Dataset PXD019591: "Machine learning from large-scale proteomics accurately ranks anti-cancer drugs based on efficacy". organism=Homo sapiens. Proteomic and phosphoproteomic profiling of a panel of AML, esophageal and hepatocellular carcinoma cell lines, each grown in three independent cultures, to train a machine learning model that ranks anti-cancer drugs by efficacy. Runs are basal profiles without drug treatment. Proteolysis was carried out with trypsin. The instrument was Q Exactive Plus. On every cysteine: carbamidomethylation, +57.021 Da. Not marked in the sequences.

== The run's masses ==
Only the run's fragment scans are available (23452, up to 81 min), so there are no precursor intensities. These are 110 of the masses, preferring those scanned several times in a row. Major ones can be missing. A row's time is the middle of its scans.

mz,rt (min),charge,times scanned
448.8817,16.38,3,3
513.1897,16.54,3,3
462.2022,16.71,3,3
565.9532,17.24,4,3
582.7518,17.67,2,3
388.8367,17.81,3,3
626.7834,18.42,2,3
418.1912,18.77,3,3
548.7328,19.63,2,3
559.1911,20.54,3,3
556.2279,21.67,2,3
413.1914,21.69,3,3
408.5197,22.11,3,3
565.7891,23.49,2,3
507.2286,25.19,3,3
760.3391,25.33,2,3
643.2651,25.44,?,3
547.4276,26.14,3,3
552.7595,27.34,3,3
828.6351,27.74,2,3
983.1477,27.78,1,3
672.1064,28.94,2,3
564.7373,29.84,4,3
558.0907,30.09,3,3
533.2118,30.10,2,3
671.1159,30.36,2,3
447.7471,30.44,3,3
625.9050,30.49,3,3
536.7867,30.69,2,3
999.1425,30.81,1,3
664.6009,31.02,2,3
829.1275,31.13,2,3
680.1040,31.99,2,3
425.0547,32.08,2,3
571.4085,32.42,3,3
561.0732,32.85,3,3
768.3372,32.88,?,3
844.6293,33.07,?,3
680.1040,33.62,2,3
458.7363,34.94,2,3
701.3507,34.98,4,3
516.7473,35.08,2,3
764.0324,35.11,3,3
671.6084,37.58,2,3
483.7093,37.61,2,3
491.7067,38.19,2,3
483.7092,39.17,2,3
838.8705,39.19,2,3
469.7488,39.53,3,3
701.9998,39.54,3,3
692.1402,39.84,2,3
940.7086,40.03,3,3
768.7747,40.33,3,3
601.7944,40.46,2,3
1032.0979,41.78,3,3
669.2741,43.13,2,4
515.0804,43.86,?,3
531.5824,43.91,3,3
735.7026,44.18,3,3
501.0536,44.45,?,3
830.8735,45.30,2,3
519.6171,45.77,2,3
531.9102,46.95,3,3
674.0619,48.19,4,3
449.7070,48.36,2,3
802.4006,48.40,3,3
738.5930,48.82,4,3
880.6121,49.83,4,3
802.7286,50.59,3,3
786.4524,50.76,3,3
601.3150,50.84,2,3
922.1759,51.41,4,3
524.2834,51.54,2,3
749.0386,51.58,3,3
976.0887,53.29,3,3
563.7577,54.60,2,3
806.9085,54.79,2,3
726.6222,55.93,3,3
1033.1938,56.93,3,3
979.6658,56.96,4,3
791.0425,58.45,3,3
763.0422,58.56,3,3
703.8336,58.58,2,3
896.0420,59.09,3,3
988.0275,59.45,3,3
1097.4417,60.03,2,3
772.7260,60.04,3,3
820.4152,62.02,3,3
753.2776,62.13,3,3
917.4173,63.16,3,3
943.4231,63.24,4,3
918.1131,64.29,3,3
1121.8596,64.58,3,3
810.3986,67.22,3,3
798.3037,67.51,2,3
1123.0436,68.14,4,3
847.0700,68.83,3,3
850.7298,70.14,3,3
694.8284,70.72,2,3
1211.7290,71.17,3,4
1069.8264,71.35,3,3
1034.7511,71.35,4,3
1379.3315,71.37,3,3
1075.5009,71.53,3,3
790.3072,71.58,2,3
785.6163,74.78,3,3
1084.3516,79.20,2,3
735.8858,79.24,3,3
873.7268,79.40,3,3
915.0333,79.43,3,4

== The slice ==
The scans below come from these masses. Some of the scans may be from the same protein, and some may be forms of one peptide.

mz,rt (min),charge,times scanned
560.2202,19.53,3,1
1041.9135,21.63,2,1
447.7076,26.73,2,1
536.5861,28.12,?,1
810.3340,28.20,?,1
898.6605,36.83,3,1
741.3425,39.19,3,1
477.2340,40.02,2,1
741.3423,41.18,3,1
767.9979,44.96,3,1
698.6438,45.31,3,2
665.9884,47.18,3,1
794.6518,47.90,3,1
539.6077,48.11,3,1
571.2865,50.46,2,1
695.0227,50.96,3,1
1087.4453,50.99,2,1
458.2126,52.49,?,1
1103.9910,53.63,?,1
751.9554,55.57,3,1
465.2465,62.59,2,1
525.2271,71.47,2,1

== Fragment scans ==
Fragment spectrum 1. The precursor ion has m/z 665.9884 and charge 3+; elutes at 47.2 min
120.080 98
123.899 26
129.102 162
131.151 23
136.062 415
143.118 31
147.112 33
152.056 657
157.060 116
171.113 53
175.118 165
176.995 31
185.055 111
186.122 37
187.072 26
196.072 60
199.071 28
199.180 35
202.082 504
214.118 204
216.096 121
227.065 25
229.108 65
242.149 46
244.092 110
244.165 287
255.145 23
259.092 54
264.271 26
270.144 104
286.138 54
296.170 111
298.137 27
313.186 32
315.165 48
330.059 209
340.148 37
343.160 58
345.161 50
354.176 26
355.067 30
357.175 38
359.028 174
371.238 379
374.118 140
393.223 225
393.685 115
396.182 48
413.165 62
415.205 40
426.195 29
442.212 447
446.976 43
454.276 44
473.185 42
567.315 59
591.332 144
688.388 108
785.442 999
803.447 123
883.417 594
Fragment matches:
  175.118 y1
  185.055 b2-NH3
  186.122 y3 2+
  202.082 b2
  214.118 int. VN
  259.092 int. EE
  296.170 y5-H3PO4 2+
  298.137 b3-NH3
  313.186 int. VNV
  315.165 b3
  343.160 int. NLD
  345.161 y5 2+
  371.238 y3
  374.118 int. DEE
  393.223 y7-H3PO4 2+
  393.685 y6 2+
  413.165 b4-NH3
  442.212 y7 2+
  454.276 y4-H3PO4
  473.185 int. DEEV
  591.332 y5-H3PO4
  688.388 y6-H3PO4
  785.442 y7-H3PO4
  883.417 y7
Assignment: SNLDEEVNVIPPHT(ph)PVR
ID confidence: firm, 99%
Competing matches: n/a
Protein: Retinoblastoma-associated protein (RB1, P06400)

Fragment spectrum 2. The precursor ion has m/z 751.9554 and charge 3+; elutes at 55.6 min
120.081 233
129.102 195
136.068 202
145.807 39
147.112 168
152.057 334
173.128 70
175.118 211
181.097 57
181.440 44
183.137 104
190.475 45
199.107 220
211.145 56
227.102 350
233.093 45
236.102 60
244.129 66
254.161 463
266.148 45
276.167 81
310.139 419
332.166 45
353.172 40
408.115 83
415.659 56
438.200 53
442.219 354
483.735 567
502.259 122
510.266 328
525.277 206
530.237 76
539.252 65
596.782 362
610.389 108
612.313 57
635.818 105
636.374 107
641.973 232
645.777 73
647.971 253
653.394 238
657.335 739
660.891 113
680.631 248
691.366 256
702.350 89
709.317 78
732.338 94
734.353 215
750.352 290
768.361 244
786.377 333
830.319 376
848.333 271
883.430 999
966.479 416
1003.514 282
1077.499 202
Fragment matches:
  120.081 F immonium
  175.118 y1
  181.097 int. PT-H2O
  199.107 int. PT
  227.102 int. PE
  254.161 b2
  408.115 int. PET(ph)
  442.219 y7 2+
  483.735 y8-H3PO4 2+
  510.266 y4
  525.277 b5-H3PO4
  596.782 y10-H3PO4 2+
  612.313 b6-H3PO4
  645.777 y10 2+
  657.335 y5
  709.317 int. PEFSTF
  768.361 y6-H2O
  786.377 y6
  883.430 y7
Assignment: RPTS(ph)TSSS(ph)PET(ph)PEFSTFR
ID confidence: speculative, 25%
Competing matches: RPT(ph)STSSS(ph)PET(ph)PEFSTFR (speculative, 15%); RPTSTS(ph)SS(ph)PET(ph)PEFSTFR (speculative, 15%); RPTSTSS(ph)S(ph)PET(ph)PEFSTFR (speculative, 15%)
Localization is not certain.
Protein: Protein HIDE1 (HIDE1, A8MVS5), if the peptide is right

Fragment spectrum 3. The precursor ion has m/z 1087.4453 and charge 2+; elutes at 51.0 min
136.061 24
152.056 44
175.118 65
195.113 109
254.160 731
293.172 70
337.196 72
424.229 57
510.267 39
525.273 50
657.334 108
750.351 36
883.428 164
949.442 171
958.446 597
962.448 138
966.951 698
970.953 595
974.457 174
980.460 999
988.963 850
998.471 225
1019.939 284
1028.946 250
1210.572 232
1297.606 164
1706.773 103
Fragment matches:
  175.118 y1
  254.160 b2
  337.196 b3-H2O
  424.229 b4-H3PO4
  510.267 y4
  525.273 b5-H3PO4
  657.334 y5
  883.428 y7
  1210.572 y10
  1297.606 y11
Assignment: RPTS(ph)TSS(ph)SPETPEFSTFR
ID confidence: speculative, 20%
Competing matches: RPT(ph)STSS(ph)SPETPEFSTFR (speculative, 15%); RPTSTS(ph)S(ph)SPETPEFSTFR (speculative, 10%); RPTST(ph)SS(ph)SPETPEFSTFR (speculative, 10%)
Localization is not certain.
Protein: Protein HIDE1 (HIDE1, A8MVS5), if the peptide is right

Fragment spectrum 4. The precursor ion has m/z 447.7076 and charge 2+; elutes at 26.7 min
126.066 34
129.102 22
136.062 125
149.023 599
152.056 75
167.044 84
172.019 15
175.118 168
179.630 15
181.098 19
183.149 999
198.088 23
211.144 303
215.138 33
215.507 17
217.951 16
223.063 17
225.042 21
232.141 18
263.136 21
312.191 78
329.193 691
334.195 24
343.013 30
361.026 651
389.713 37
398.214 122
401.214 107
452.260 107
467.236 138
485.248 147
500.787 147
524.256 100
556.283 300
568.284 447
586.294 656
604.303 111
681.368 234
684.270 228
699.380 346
Fragment matches:
  175.118 y1
  183.149 a2
  211.144 b2
  215.138 int. LT
  232.141 y2
  312.191 b3
  329.193 y3
  398.214 y4-H3PO4
  485.248 y5-H3PO4
  586.294 y6-H3PO4
  684.270 y6
  699.380 y7-H3PO4
Assignment: PLTSS(ph)PGR
ID confidence: good, 95%
Competing matches: n/a
Protein: DNA replication licensing factor MCM2 (MCM2, P49736)

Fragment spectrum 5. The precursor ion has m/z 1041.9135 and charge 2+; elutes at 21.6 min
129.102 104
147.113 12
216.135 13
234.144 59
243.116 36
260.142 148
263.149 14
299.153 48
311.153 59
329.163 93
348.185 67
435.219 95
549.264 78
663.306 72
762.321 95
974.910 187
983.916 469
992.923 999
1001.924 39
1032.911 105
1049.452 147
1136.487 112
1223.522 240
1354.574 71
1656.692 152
Fragment matches:
  129.102 y1-H2O
  147.113 y1
  216.135 y2-H2O
  234.144 y2
  243.116 b2-NH3
  260.142 b2
  329.163 b3-H3PO4
  348.185 y3
  435.219 y4
  549.264 y5
  663.306 y6
  762.321 b8-H3PO4
  992.923 parent-H3PO4 2+
  1032.911 parent-H2O 2+
  1049.452 y11
  1136.487 y12
  1223.522 y13
  1354.574 y14
  1656.692 y18
Assignment: KMS(ph)GGSTMSSGGGNTNNSNSK
ID confidence: good, 85%
Competing matches: KMSGGS(ph)TMSSGGGNTNNSNSK (speculative, 10%)
Localization is not certain.
Protein: LIM domain-binding protein 1 (LDB1, Q86U70)

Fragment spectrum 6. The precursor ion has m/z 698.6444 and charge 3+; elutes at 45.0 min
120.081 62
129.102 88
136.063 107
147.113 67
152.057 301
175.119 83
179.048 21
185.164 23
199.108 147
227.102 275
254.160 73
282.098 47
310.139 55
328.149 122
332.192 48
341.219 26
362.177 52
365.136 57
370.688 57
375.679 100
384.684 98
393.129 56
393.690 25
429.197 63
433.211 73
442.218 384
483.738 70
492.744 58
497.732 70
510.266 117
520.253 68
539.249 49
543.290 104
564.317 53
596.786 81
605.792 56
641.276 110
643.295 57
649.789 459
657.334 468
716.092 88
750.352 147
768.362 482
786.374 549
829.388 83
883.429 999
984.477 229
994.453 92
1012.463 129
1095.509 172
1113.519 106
Fragment matches:
  120.081 F immonium
  175.119 y1
  199.108 int. PT
  227.102 int. PE
  254.160 b2
  310.139 int. PET-H2O
  328.149 int. PET
  384.684 y6-H2O 2+
  393.690 y6 2+
  433.211 y7-H2O 2+
  442.218 y7 2+
  483.738 y8-H2O 2+
  492.744 y8 2+
  510.266 y4
  543.290 b5
  596.786 y10-H2O 2+
  605.792 y10 2+
  657.334 y5
  768.362 y6-H2O
  786.374 y6
  883.429 y7
  984.477 y8
  1012.463 b10-H3PO4
  1095.509 y9-H2O
  1113.519 y9
Assignment: RPTSTSSS(ph)PETPEFSTFR
ID confidence: tentative, 60%
Competing matches: RPTSTSS(ph)SPETPEFSTFR (speculative, 20%); RPTSTS(ph)SSPETPEFSTFR (speculative, 15%)
Localization is not certain.
Protein: Protein HIDE1 (HIDE1, A8MVS5)

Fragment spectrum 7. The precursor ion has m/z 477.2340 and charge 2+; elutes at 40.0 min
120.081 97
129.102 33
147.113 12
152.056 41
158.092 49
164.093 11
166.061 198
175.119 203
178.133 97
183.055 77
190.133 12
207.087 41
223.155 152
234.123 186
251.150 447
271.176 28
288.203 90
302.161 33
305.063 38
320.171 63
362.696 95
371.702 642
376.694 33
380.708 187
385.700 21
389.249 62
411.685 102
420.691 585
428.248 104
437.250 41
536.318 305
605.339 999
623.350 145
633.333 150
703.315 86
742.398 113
Fragment matches:
  120.081 F immonium
  158.092 y1-NH3
  175.119 y1
  223.155 a2
  234.123 b4-H3PO4 2+
  251.150 b2
  271.176 y2-NH3
  288.203 y2
  305.063 int. HS(ph)
  320.171 b3-H3PO4
  371.702 y6-H3PO4 2+
  389.249 y3
  411.685 y6-H2O 2+
  420.691 y6 2+
  428.248 parent-H3PO4 2+
  536.318 y4
  605.339 y5-H3PO4
  703.315 y5
  742.398 y6-H3PO4
Assignment: LHS(ph)FTLR
ID confidence: tentative, 50%
Competing matches: LHS(ph)FTIR (tentative, 50%)
These differ only by I and L, which have the same mass.
Protein: Leukocyte immunoglobulin-like receptor subfamily B member 4 (LILRB4, Q8NHJ6) (or a close relative)

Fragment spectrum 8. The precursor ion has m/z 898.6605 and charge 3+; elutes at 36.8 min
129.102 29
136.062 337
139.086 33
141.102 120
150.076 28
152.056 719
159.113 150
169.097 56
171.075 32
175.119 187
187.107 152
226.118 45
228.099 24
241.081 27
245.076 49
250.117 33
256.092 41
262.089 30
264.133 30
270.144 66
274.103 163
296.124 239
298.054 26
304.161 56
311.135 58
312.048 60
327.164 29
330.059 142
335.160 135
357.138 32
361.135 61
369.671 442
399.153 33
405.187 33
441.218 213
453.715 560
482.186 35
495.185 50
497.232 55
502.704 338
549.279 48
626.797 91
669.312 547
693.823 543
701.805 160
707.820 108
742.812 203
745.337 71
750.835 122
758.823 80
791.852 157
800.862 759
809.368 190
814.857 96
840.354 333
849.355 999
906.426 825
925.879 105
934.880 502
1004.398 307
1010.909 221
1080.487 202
Fragment matches:
  159.113 a2
  169.097 b2-H2O
  175.119 y1
  187.107 b2
  245.076 int. ED
  256.092 int. TGD-H2O
  270.144 b3-H2O
  274.103 int. TGD
  304.161 y2
  327.164 b4-H2O
  335.160 y5 2+
  361.135 int. STGD
  369.671 y6-H3PO4 2+
  405.187 y7-H3PO4 2+
  441.218 y3
  453.715 y8-H3PO4 2+
  497.232 y9-H3PO4 2+
  502.704 y8 2+
  669.312 y5
  809.368 y7-H3PO4
  906.426 y8-H3PO4
  934.880 y17-H3PO4 2+
  1004.398 y8
  1080.487 y10-H3PO4
Assignment: VSTGDTS(ph)PCGTEEDSSPAS(ph)PMHER
ID confidence: fair, 75%
Competing matches: VSTGDT(ph)SPCGTEEDSSPAS(ph)PMHER (speculative, 10%)
Localization is not certain.
Protein: Uncharacterized protein KIAA0930 (KIAA0930, Q6ICG6)

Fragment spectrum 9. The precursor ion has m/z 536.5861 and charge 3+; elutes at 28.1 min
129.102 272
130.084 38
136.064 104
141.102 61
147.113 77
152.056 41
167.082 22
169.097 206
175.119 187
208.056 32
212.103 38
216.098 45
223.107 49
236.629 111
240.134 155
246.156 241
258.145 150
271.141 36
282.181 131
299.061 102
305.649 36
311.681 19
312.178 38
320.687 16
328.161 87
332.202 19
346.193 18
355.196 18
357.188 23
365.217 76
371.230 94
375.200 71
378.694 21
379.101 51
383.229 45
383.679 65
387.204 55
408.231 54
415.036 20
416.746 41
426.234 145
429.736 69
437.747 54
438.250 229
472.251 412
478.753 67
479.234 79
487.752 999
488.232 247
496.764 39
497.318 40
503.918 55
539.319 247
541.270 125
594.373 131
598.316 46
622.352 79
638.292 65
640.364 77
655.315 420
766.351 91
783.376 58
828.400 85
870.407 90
Fragment matches:
  169.097 b3-H2O 2+
  175.119 y1
  216.098 int. SQ
  236.629 y4 2+
  240.134 b2-H2O
  246.156 y2
  258.145 b2
  271.141 y5-H3PO4 2+
  282.181 int. PAI
  311.681 b6-H2O 2+
  320.687 b6 2+
  328.161 y6-H3PO4 2+
  355.196 b3
  357.188 y3-H2O
  375.200 y3
  379.101 int. NS(ph)P
  383.229 int. PAIT
  426.234 b4
  472.251 y4
  539.319 b5
  541.270 y5-H3PO4
  598.316 int. PAITSQ
  622.352 b6-H2O
  640.364 b6
  655.315 y6-H3PO4
  783.376 y7-H3PO4
  870.407 y8-H3PO4
Assignment: KEPAITSQNS(ph)PEAR
ID confidence: firm, 99%
Competing matches: n/a
Protein: Transcription elongation factor A protein 1 (TCEA1, P23193)

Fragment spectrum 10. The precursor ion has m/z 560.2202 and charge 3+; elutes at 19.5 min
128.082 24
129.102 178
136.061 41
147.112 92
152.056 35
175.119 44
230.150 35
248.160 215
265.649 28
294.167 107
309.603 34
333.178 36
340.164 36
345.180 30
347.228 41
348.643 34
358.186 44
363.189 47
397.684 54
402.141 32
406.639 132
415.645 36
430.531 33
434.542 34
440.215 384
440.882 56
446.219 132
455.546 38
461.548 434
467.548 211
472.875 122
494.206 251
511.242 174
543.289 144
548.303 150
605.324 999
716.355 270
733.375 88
Fragment matches:
  129.102 y1-H2O
  147.112 y1
  230.150 y2-H2O
  248.160 y2
  265.649 y6-H2O 2+
  347.228 y3
  358.186 y8-H2O 2+
  548.303 y6
  605.324 y7
  716.355 y8-NH3
  733.375 y8
Assignment: AS(ph)SHSS(ph)QTQGGGSVTK
ID confidence: speculative, 15%
Competing matches: ASS(ph)HSS(ph)QTQGGGSVTK (speculative, 15%); ASSHS(ph)S(ph)QTQGGGSVTK (speculative, 15%); AS(ph)SHS(ph)SQTQGGGSVTK (speculative, 15%)
Localization is not certain.
Protein: Prelamin-A/C (LMNA, P02545), if the peptide is right

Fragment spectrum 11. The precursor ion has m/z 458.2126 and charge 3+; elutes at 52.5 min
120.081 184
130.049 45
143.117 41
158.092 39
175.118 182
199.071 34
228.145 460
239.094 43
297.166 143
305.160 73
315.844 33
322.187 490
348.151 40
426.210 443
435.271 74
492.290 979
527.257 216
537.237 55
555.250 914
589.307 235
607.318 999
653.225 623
Fragment matches:
  120.081 F immonium
  158.092 y1-NH3
  175.118 y1
  228.145 b2
  297.166 b3-H3PO4
  305.160 y2-NH3
  322.187 y2
  426.210 b4-H3PO4
  435.271 y3
  492.290 y4
  555.250 b5-H3PO4
  589.307 y5-H2O
  607.318 y5
  653.225 b5
Assignment: RAS(ph)EELDGLFR
ID confidence: firm, 99%
Competing matches: n/a
Protein: Myocyte-specific enhancer factor 2D (MEF2D, Q14814)

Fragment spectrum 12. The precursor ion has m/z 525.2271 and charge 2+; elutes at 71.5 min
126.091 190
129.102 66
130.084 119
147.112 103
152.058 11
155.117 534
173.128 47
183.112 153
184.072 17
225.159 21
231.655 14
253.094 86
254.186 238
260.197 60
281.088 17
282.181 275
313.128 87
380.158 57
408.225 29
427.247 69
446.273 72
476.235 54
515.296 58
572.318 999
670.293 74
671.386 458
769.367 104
Fragment matches:
  129.102 y1-H2O
  130.084 y1-NH3
  147.112 y1
  183.112 b2-H3PO4
  253.094 a2
  260.197 y2
  281.088 b2
  282.181 b3-H3PO4
  380.158 b3
  446.273 y3
  476.235 parent-H3PO4 2+
  515.296 y4-H3PO4
  572.318 y5-H3PO4
  670.293 y5
  671.386 y6-H3PO4
  769.367 y6
Assignment: S(ph)LVGS(ph)WLK
ID confidence: firm, 99%
Competing matches: n/a
Protein: Uncharacterized protein KIAA0930 (KIAA0930, Q6ICG6)

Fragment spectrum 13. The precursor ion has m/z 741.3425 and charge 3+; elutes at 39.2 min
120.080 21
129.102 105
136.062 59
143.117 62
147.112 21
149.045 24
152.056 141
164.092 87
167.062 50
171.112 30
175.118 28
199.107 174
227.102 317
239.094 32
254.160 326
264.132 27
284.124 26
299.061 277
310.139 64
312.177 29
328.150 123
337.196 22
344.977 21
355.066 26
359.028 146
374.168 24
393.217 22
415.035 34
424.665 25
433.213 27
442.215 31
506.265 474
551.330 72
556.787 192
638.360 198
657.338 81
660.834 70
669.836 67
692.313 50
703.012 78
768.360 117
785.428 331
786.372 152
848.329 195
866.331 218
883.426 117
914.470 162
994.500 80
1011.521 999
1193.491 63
Fragment matches: -
Assignment: unknown

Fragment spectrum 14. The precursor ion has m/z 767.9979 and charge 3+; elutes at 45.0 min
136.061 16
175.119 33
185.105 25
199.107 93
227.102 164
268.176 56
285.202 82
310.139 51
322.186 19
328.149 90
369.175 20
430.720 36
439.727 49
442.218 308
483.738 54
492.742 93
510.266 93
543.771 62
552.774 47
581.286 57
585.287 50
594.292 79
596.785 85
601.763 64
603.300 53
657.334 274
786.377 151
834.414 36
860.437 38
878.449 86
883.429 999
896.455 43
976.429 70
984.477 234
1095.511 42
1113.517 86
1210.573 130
Fragment matches:
  175.119 y1
  199.107 int. PT
  227.102 int. PE
  268.176 b2-NH3
  285.202 b2
  310.139 int. PET-H2O
  322.186 y2
  328.149 int. PET
  442.218 y7 2+
  483.738 y8-H2O 2+
  492.742 y8 2+
  510.266 y4
  596.785 y10-H2O 2+
  657.334 y5
  786.377 y6
  883.429 y7
  984.477 y8
  1095.511 y9-H2O
  1113.517 y9
  1210.573 y10
Assignment: KRPTS(ph)TSSS(ph)PETPEFSTFR
ID confidence: speculative, 15%
Competing matches: KRPTSTS(ph)SS(ph)PETPEFSTFR (speculative, 15%); KRPTSTSS(ph)S(ph)PETPEFSTFR (speculative, 15%); KRPT(ph)STSSS(ph)PETPEFSTFR (speculative, 10%)
Localization is not certain.
Protein: Protein HIDE1 (HIDE1, A8MVS5), if the peptide is right

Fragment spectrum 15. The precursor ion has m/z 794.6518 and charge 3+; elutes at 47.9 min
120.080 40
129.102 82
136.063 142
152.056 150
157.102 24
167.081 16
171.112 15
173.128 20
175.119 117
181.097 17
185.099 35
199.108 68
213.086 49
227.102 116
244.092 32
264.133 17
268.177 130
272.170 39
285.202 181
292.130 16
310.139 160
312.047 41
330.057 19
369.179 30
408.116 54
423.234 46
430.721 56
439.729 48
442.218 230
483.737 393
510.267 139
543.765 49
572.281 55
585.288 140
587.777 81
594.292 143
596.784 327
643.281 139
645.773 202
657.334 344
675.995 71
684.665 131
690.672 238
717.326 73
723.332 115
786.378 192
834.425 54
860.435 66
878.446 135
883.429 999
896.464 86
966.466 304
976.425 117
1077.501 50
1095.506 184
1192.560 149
Fragment matches:
  120.080 F immonium
  171.112 int. PT-CO
  175.119 y1
  181.097 int. PT-H2O
  199.108 int. PT
  227.102 int. PE
  268.177 b2-NH3
  285.202 b2
  408.116 int. PET(ph)
  423.234 y3
  442.218 y7 2+
  483.737 y8-H3PO4 2+
  510.267 y4
  596.784 y10-H3PO4 2+
  645.773 y10 2+
  657.334 y5
  786.378 y6
  883.429 y7
  966.466 y8-H3PO4
  1095.506 y9-H3PO4
  1192.560 y10-H3PO4
Assignment: KRPTS(ph)TSSS(ph)PET(ph)PEFSTFR
ID confidence: speculative, 20%
Competing matches: KRPTSTS(ph)SS(ph)PET(ph)PEFSTFR (speculative, 15%); KRPTSTSS(ph)S(ph)PET(ph)PEFSTFR (speculative, 10%); KRPT(ph)STSSS(ph)PET(ph)PEFSTFR (speculative, 10%)
Localization is not certain.
Protein: Protein HIDE1 (HIDE1, A8MVS5), if the peptide is right

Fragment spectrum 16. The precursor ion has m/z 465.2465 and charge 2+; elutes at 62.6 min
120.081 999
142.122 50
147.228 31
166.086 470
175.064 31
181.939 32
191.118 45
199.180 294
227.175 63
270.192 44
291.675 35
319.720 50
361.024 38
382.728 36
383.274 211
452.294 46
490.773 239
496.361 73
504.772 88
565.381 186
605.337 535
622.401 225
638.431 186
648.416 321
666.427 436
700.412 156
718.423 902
Fragment matches:
  120.081 F immonium
  166.086 y1
  199.180 a2
  227.175 b2
  270.192 int. LR
  383.274 b3
  496.361 b4
  565.381 b5-H3PO4
  605.337 y5-H3PO4
  666.427 b6-H3PO4
  718.423 y6-H3PO4
Assignment: ILRLS(ph)TF
ID confidence: good, 90%
Competing matches: ILRLST(ph)F (speculative, 5%)
Localization is not certain.
Protein: Serine/threonine-protein kinase 10 (STK10, O94804)

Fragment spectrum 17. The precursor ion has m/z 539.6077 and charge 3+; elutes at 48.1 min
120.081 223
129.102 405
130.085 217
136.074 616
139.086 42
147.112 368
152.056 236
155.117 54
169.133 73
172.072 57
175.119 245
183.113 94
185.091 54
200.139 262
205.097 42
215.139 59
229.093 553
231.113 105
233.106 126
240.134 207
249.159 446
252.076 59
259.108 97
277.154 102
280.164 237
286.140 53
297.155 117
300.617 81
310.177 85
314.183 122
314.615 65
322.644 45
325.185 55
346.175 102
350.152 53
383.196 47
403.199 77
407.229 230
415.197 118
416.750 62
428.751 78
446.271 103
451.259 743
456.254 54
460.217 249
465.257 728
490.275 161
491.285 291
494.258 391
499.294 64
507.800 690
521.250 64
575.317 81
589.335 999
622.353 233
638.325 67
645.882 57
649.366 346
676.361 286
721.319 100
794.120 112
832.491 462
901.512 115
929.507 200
Fragment matches:
  129.102 y1-H2O
  130.085 y1-NH3
  136.074 Y immonium
  147.112 y1
  172.072 int. GN
  185.091 int. SP
  229.093 b3
  249.159 int. IY-CO
  277.154 int. IY
  310.177 y2
  407.229 y3
  416.750 y7 2+
  451.259 y8-H3PO4 2+
  494.258 y4
  507.800 y9-H3PO4 2+
  589.335 y10-H3PO4 2+
  622.353 y5
  638.325 y10 2+
  645.882 y11-H3PO4 2+
  832.491 y7
  901.512 y8-H3PO4
Assignment: GGNIYIS(ph)PLKSPYK
ID confidence: firm, 99%
Competing matches: n/a
Protein: Retinoblastoma-associated protein (RB1, P06400)

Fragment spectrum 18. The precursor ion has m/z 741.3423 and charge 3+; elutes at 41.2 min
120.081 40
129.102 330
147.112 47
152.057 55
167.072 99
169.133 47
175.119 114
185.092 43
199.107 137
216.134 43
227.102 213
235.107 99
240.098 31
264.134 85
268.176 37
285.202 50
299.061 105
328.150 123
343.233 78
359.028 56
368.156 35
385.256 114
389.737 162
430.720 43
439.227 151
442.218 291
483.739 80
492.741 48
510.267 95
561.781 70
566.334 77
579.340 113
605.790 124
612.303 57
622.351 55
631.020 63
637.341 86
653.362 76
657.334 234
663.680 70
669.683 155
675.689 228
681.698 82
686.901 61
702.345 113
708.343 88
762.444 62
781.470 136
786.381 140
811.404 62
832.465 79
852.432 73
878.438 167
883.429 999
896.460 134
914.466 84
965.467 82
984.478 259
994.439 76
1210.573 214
Fragment matches:
  120.081 F immonium
  175.119 y1
  199.107 int. PT
  227.102 int. PE
  235.107 int. FS
  268.176 b2-NH3
  285.202 b2
  328.150 int. PET
  442.218 y7 2+
  483.739 y8-H2O 2+
  492.741 y8 2+
  510.267 y4
  605.790 y10 2+
  657.334 y5
  786.381 y6
  883.429 y7
  914.466 b9-H3PO4
  984.478 y8
  994.439 b9-H2O
  1210.573 y10
Assignment: KRPTSTSSS(ph)PETPEFSTFR
ID confidence: speculative, 35%
Competing matches: KRPTS(ph)TSSSPETPEFSTFR (speculative, 15%); KRPTSTS(ph)SSPETPEFSTFR (speculative, 15%); KRPT(ph)STSSSPETPEFSTFR (speculative, 10%)
Localization is not certain.
Protein: Protein HIDE1 (HIDE1, A8MVS5), if the peptide is right

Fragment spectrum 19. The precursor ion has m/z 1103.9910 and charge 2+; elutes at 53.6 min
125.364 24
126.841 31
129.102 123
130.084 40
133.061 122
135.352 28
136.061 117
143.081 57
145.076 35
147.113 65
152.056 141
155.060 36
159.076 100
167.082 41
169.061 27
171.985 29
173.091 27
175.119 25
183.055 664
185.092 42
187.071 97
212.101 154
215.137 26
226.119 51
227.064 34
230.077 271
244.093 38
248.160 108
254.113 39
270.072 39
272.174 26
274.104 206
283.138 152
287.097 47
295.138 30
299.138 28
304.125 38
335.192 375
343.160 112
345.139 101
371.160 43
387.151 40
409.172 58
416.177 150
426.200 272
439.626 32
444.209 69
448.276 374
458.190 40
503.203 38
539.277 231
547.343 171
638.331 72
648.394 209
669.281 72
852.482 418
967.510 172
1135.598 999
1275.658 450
Fragment matches:
  129.102 y1-H2O
  130.084 y1-NH3
  143.081 b2
  147.113 y1
  159.076 int. AS
  187.071 int. AD
  212.101 b3-H2O
  244.093 int. ADG
  248.160 y2
  274.104 int. SAD
  283.138 b4-H2O
  335.192 y3
  345.139 int. ASAD
  416.177 b5
  448.276 y4
  547.343 y5
  638.331 y13-H3PO4 2+
  648.394 y6
  852.482 y8
  967.510 y9
  1135.598 y11
  1275.658 y13-H3PO4
Assignment: AASADSTTEGT(ph)PADGFTVLSTK
ID confidence: firm, 98%
Competing matches: n/a
Protein: Core histone macro-H2A.1 (MACROH2A1, O75367)

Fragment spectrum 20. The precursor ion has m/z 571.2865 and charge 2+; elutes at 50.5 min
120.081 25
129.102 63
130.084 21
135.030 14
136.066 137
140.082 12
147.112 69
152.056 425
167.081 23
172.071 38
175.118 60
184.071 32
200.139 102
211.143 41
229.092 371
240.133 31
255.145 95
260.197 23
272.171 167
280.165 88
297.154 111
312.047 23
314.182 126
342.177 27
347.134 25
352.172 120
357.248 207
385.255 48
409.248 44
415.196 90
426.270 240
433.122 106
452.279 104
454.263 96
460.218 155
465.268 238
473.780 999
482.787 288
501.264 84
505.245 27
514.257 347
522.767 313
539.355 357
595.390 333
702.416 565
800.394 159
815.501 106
Relative to scan 17, the neutral mass is about 475.24 Da lighter. Recurring here: scan 17's b3 and y1. Moved by the same mass: scan 17's y7 to 357.248 (y3 here).
Fragment matches:
  129.102 y1-H2O
  130.084 y1-NH3
  147.112 y1
  229.092 b3
  260.197 y2
  314.182 a4
  342.177 b4
  357.248 y3
  426.270 y4-H3PO4
  539.355 y5-H3PO4
  702.416 y6-H3PO4
  800.394 y6
  815.501 y7-H3PO4
Assignment: GGNIYIS(ph)PLK
ID confidence: firm, 99%
Competing matches: n/a
Protein: Retinoblastoma-associated protein (RB1, P06400)

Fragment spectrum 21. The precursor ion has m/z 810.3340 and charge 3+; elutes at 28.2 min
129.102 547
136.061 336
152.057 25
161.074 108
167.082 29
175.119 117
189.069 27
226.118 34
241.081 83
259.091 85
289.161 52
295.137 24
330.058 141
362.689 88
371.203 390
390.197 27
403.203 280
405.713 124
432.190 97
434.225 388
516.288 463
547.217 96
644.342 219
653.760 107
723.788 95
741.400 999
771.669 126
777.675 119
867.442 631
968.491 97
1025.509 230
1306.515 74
Fragment matches:
  161.074 a2
  175.119 y1
  189.069 b2
  226.118 int. PQ
  241.081 int. EE-H2O
  259.091 int. EE
  289.161 y2
  362.689 y6-NH3 2+
  371.203 y6 2+
  403.203 y3
  405.713 y7-H3PO4 2+
  432.190 b4
  434.225 y8-H3PO4 2+
  516.288 y4
  547.217 b5
  644.342 y5
  653.760 b11 2+
  723.788 b13-H2O 2+
  741.400 y6
  777.675 parent-H3PO4 3+
  867.442 y8-H3PO4
  968.491 y9-H3PO4
  1025.509 y10-H3PO4
  1306.515 b11
Assignment: GMKDDKEEEEDGTGS(ph)PQLNNR
ID confidence: firm, 99%
Competing matches: n/a
Protein: Beta-arrestin-1 (ARRB1, P49407)

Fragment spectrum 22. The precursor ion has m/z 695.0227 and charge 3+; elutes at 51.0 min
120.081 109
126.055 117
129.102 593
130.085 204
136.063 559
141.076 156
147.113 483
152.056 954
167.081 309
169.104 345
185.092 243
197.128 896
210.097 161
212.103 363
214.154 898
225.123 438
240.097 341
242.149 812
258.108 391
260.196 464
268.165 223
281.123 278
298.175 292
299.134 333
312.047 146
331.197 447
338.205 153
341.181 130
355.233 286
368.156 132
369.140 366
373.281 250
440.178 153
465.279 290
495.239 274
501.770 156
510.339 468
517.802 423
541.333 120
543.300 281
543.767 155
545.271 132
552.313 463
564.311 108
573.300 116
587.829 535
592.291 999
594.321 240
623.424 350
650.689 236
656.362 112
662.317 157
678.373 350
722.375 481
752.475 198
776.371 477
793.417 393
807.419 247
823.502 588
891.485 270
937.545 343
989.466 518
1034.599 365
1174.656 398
Fragment matches:
  129.102 y1-H2O
  130.085 y1-NH3
  147.113 y1
  212.103 int. PN
  214.154 a2
  225.123 b2-NH3
  240.097 int. QE-H2O
  242.149 b2
  258.108 int. QE
  260.196 y2
  338.205 b3-NH3
  355.233 b3
  373.281 y3
  465.279 b4-H2O
  510.339 y4
  517.802 y9 2+
  552.313 y10-H3PO4 2+
  587.829 y11-H3PO4 2+
  592.291 y10-H2O 2+
  594.321 b5-H2O
  623.424 y5
  722.375 b6-H2O
  793.417 b7-H2O
  823.502 y7
  937.545 y8
  1034.599 y9
  1174.656 y11-H3PO4
Assignment: QLIQEQAAS(ph)PNAEIHILK
ID confidence: firm, 99%
Competing matches: n/a
Protein: Kinesin-like protein KIF22 (KIF22, Q14807)

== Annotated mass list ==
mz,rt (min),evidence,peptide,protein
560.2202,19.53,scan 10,AS(ph)SHSS(ph)QTQGGGSVTK (only a guess),"LMNA, if the peptide is right"
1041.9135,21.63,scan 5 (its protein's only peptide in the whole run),KMS(ph)GGSTMSSGGGNTNNSNSK (site uncertain),LDB1 (rests on one peptide)
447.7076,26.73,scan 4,PLTSS(ph)PGR,MCM2
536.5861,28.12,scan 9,KEPAITSQNS(ph)PEAR,TCEA1
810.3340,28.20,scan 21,GMKDDKEEEEDGTGS(ph)PQLNNR,ARRB1
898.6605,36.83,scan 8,VSTGDTS(ph)PCGTEEDSSPAS(ph)PMHER (site uncertain),KIAA0930
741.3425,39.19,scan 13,no label,-
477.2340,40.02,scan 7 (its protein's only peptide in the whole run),LHS(ph)FTLR (I or L uncertain),LILRB4 (or a close relative) (rests on one peptide)
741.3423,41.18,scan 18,KRPTSTSSS(ph)PETPEFSTFR (only a guess),"HIDE1, if the peptide is right"
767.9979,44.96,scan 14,KRPTS(ph)TSSS(ph)PETPEFSTFR (only a guess),"HIDE1, if the peptide is right"
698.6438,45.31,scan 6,RPTSTSSS(ph)PETPEFSTFR (site uncertain),HIDE1
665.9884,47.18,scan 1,SNLDEEVNVIPPHT(ph)PVR,RB1
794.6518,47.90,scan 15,KRPTS(ph)TSSS(ph)PET(ph)PEFSTFR (only a guess),"HIDE1, if the peptide is right"
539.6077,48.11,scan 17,GGNIYIS(ph)PLKSPYK,RB1
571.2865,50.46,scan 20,GGNIYIS(ph)PLK,RB1
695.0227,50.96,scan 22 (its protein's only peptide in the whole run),QLIQEQAAS(ph)PNAEIHILK,KIF22 (rests on one peptide)
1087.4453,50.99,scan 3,RPTS(ph)TSS(ph)SPETPEFSTFR (only a guess),"HIDE1, if the peptide is right"
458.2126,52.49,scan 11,RAS(ph)EELDGLFR,MEF2D
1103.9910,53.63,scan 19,AASADSTTEGT(ph)PADGFTVLSTK,MACROH2A1
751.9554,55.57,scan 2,RPTS(ph)TSSS(ph)PET(ph)PEFSTFR (only a guess),"HIDE1, if the peptide is right"
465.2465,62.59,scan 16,ILRLS(ph)TF (site uncertain),STK10
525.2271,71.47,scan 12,S(ph)LVGS(ph)WLK,KIAA0930

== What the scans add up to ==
- Scans 1, 17 and 20: 3 peptides of Retinoblastoma-associated protein (RB1, P06400). These scans cover residues 360-376 and 801-814 of its 928 residues.
- Scans 8 and 12: 2 peptides of Uncharacterized protein KIAA0930 (KIAA0930, Q6ICG6). These scans cover residues 261-284 and 358-365 of its 404 residues.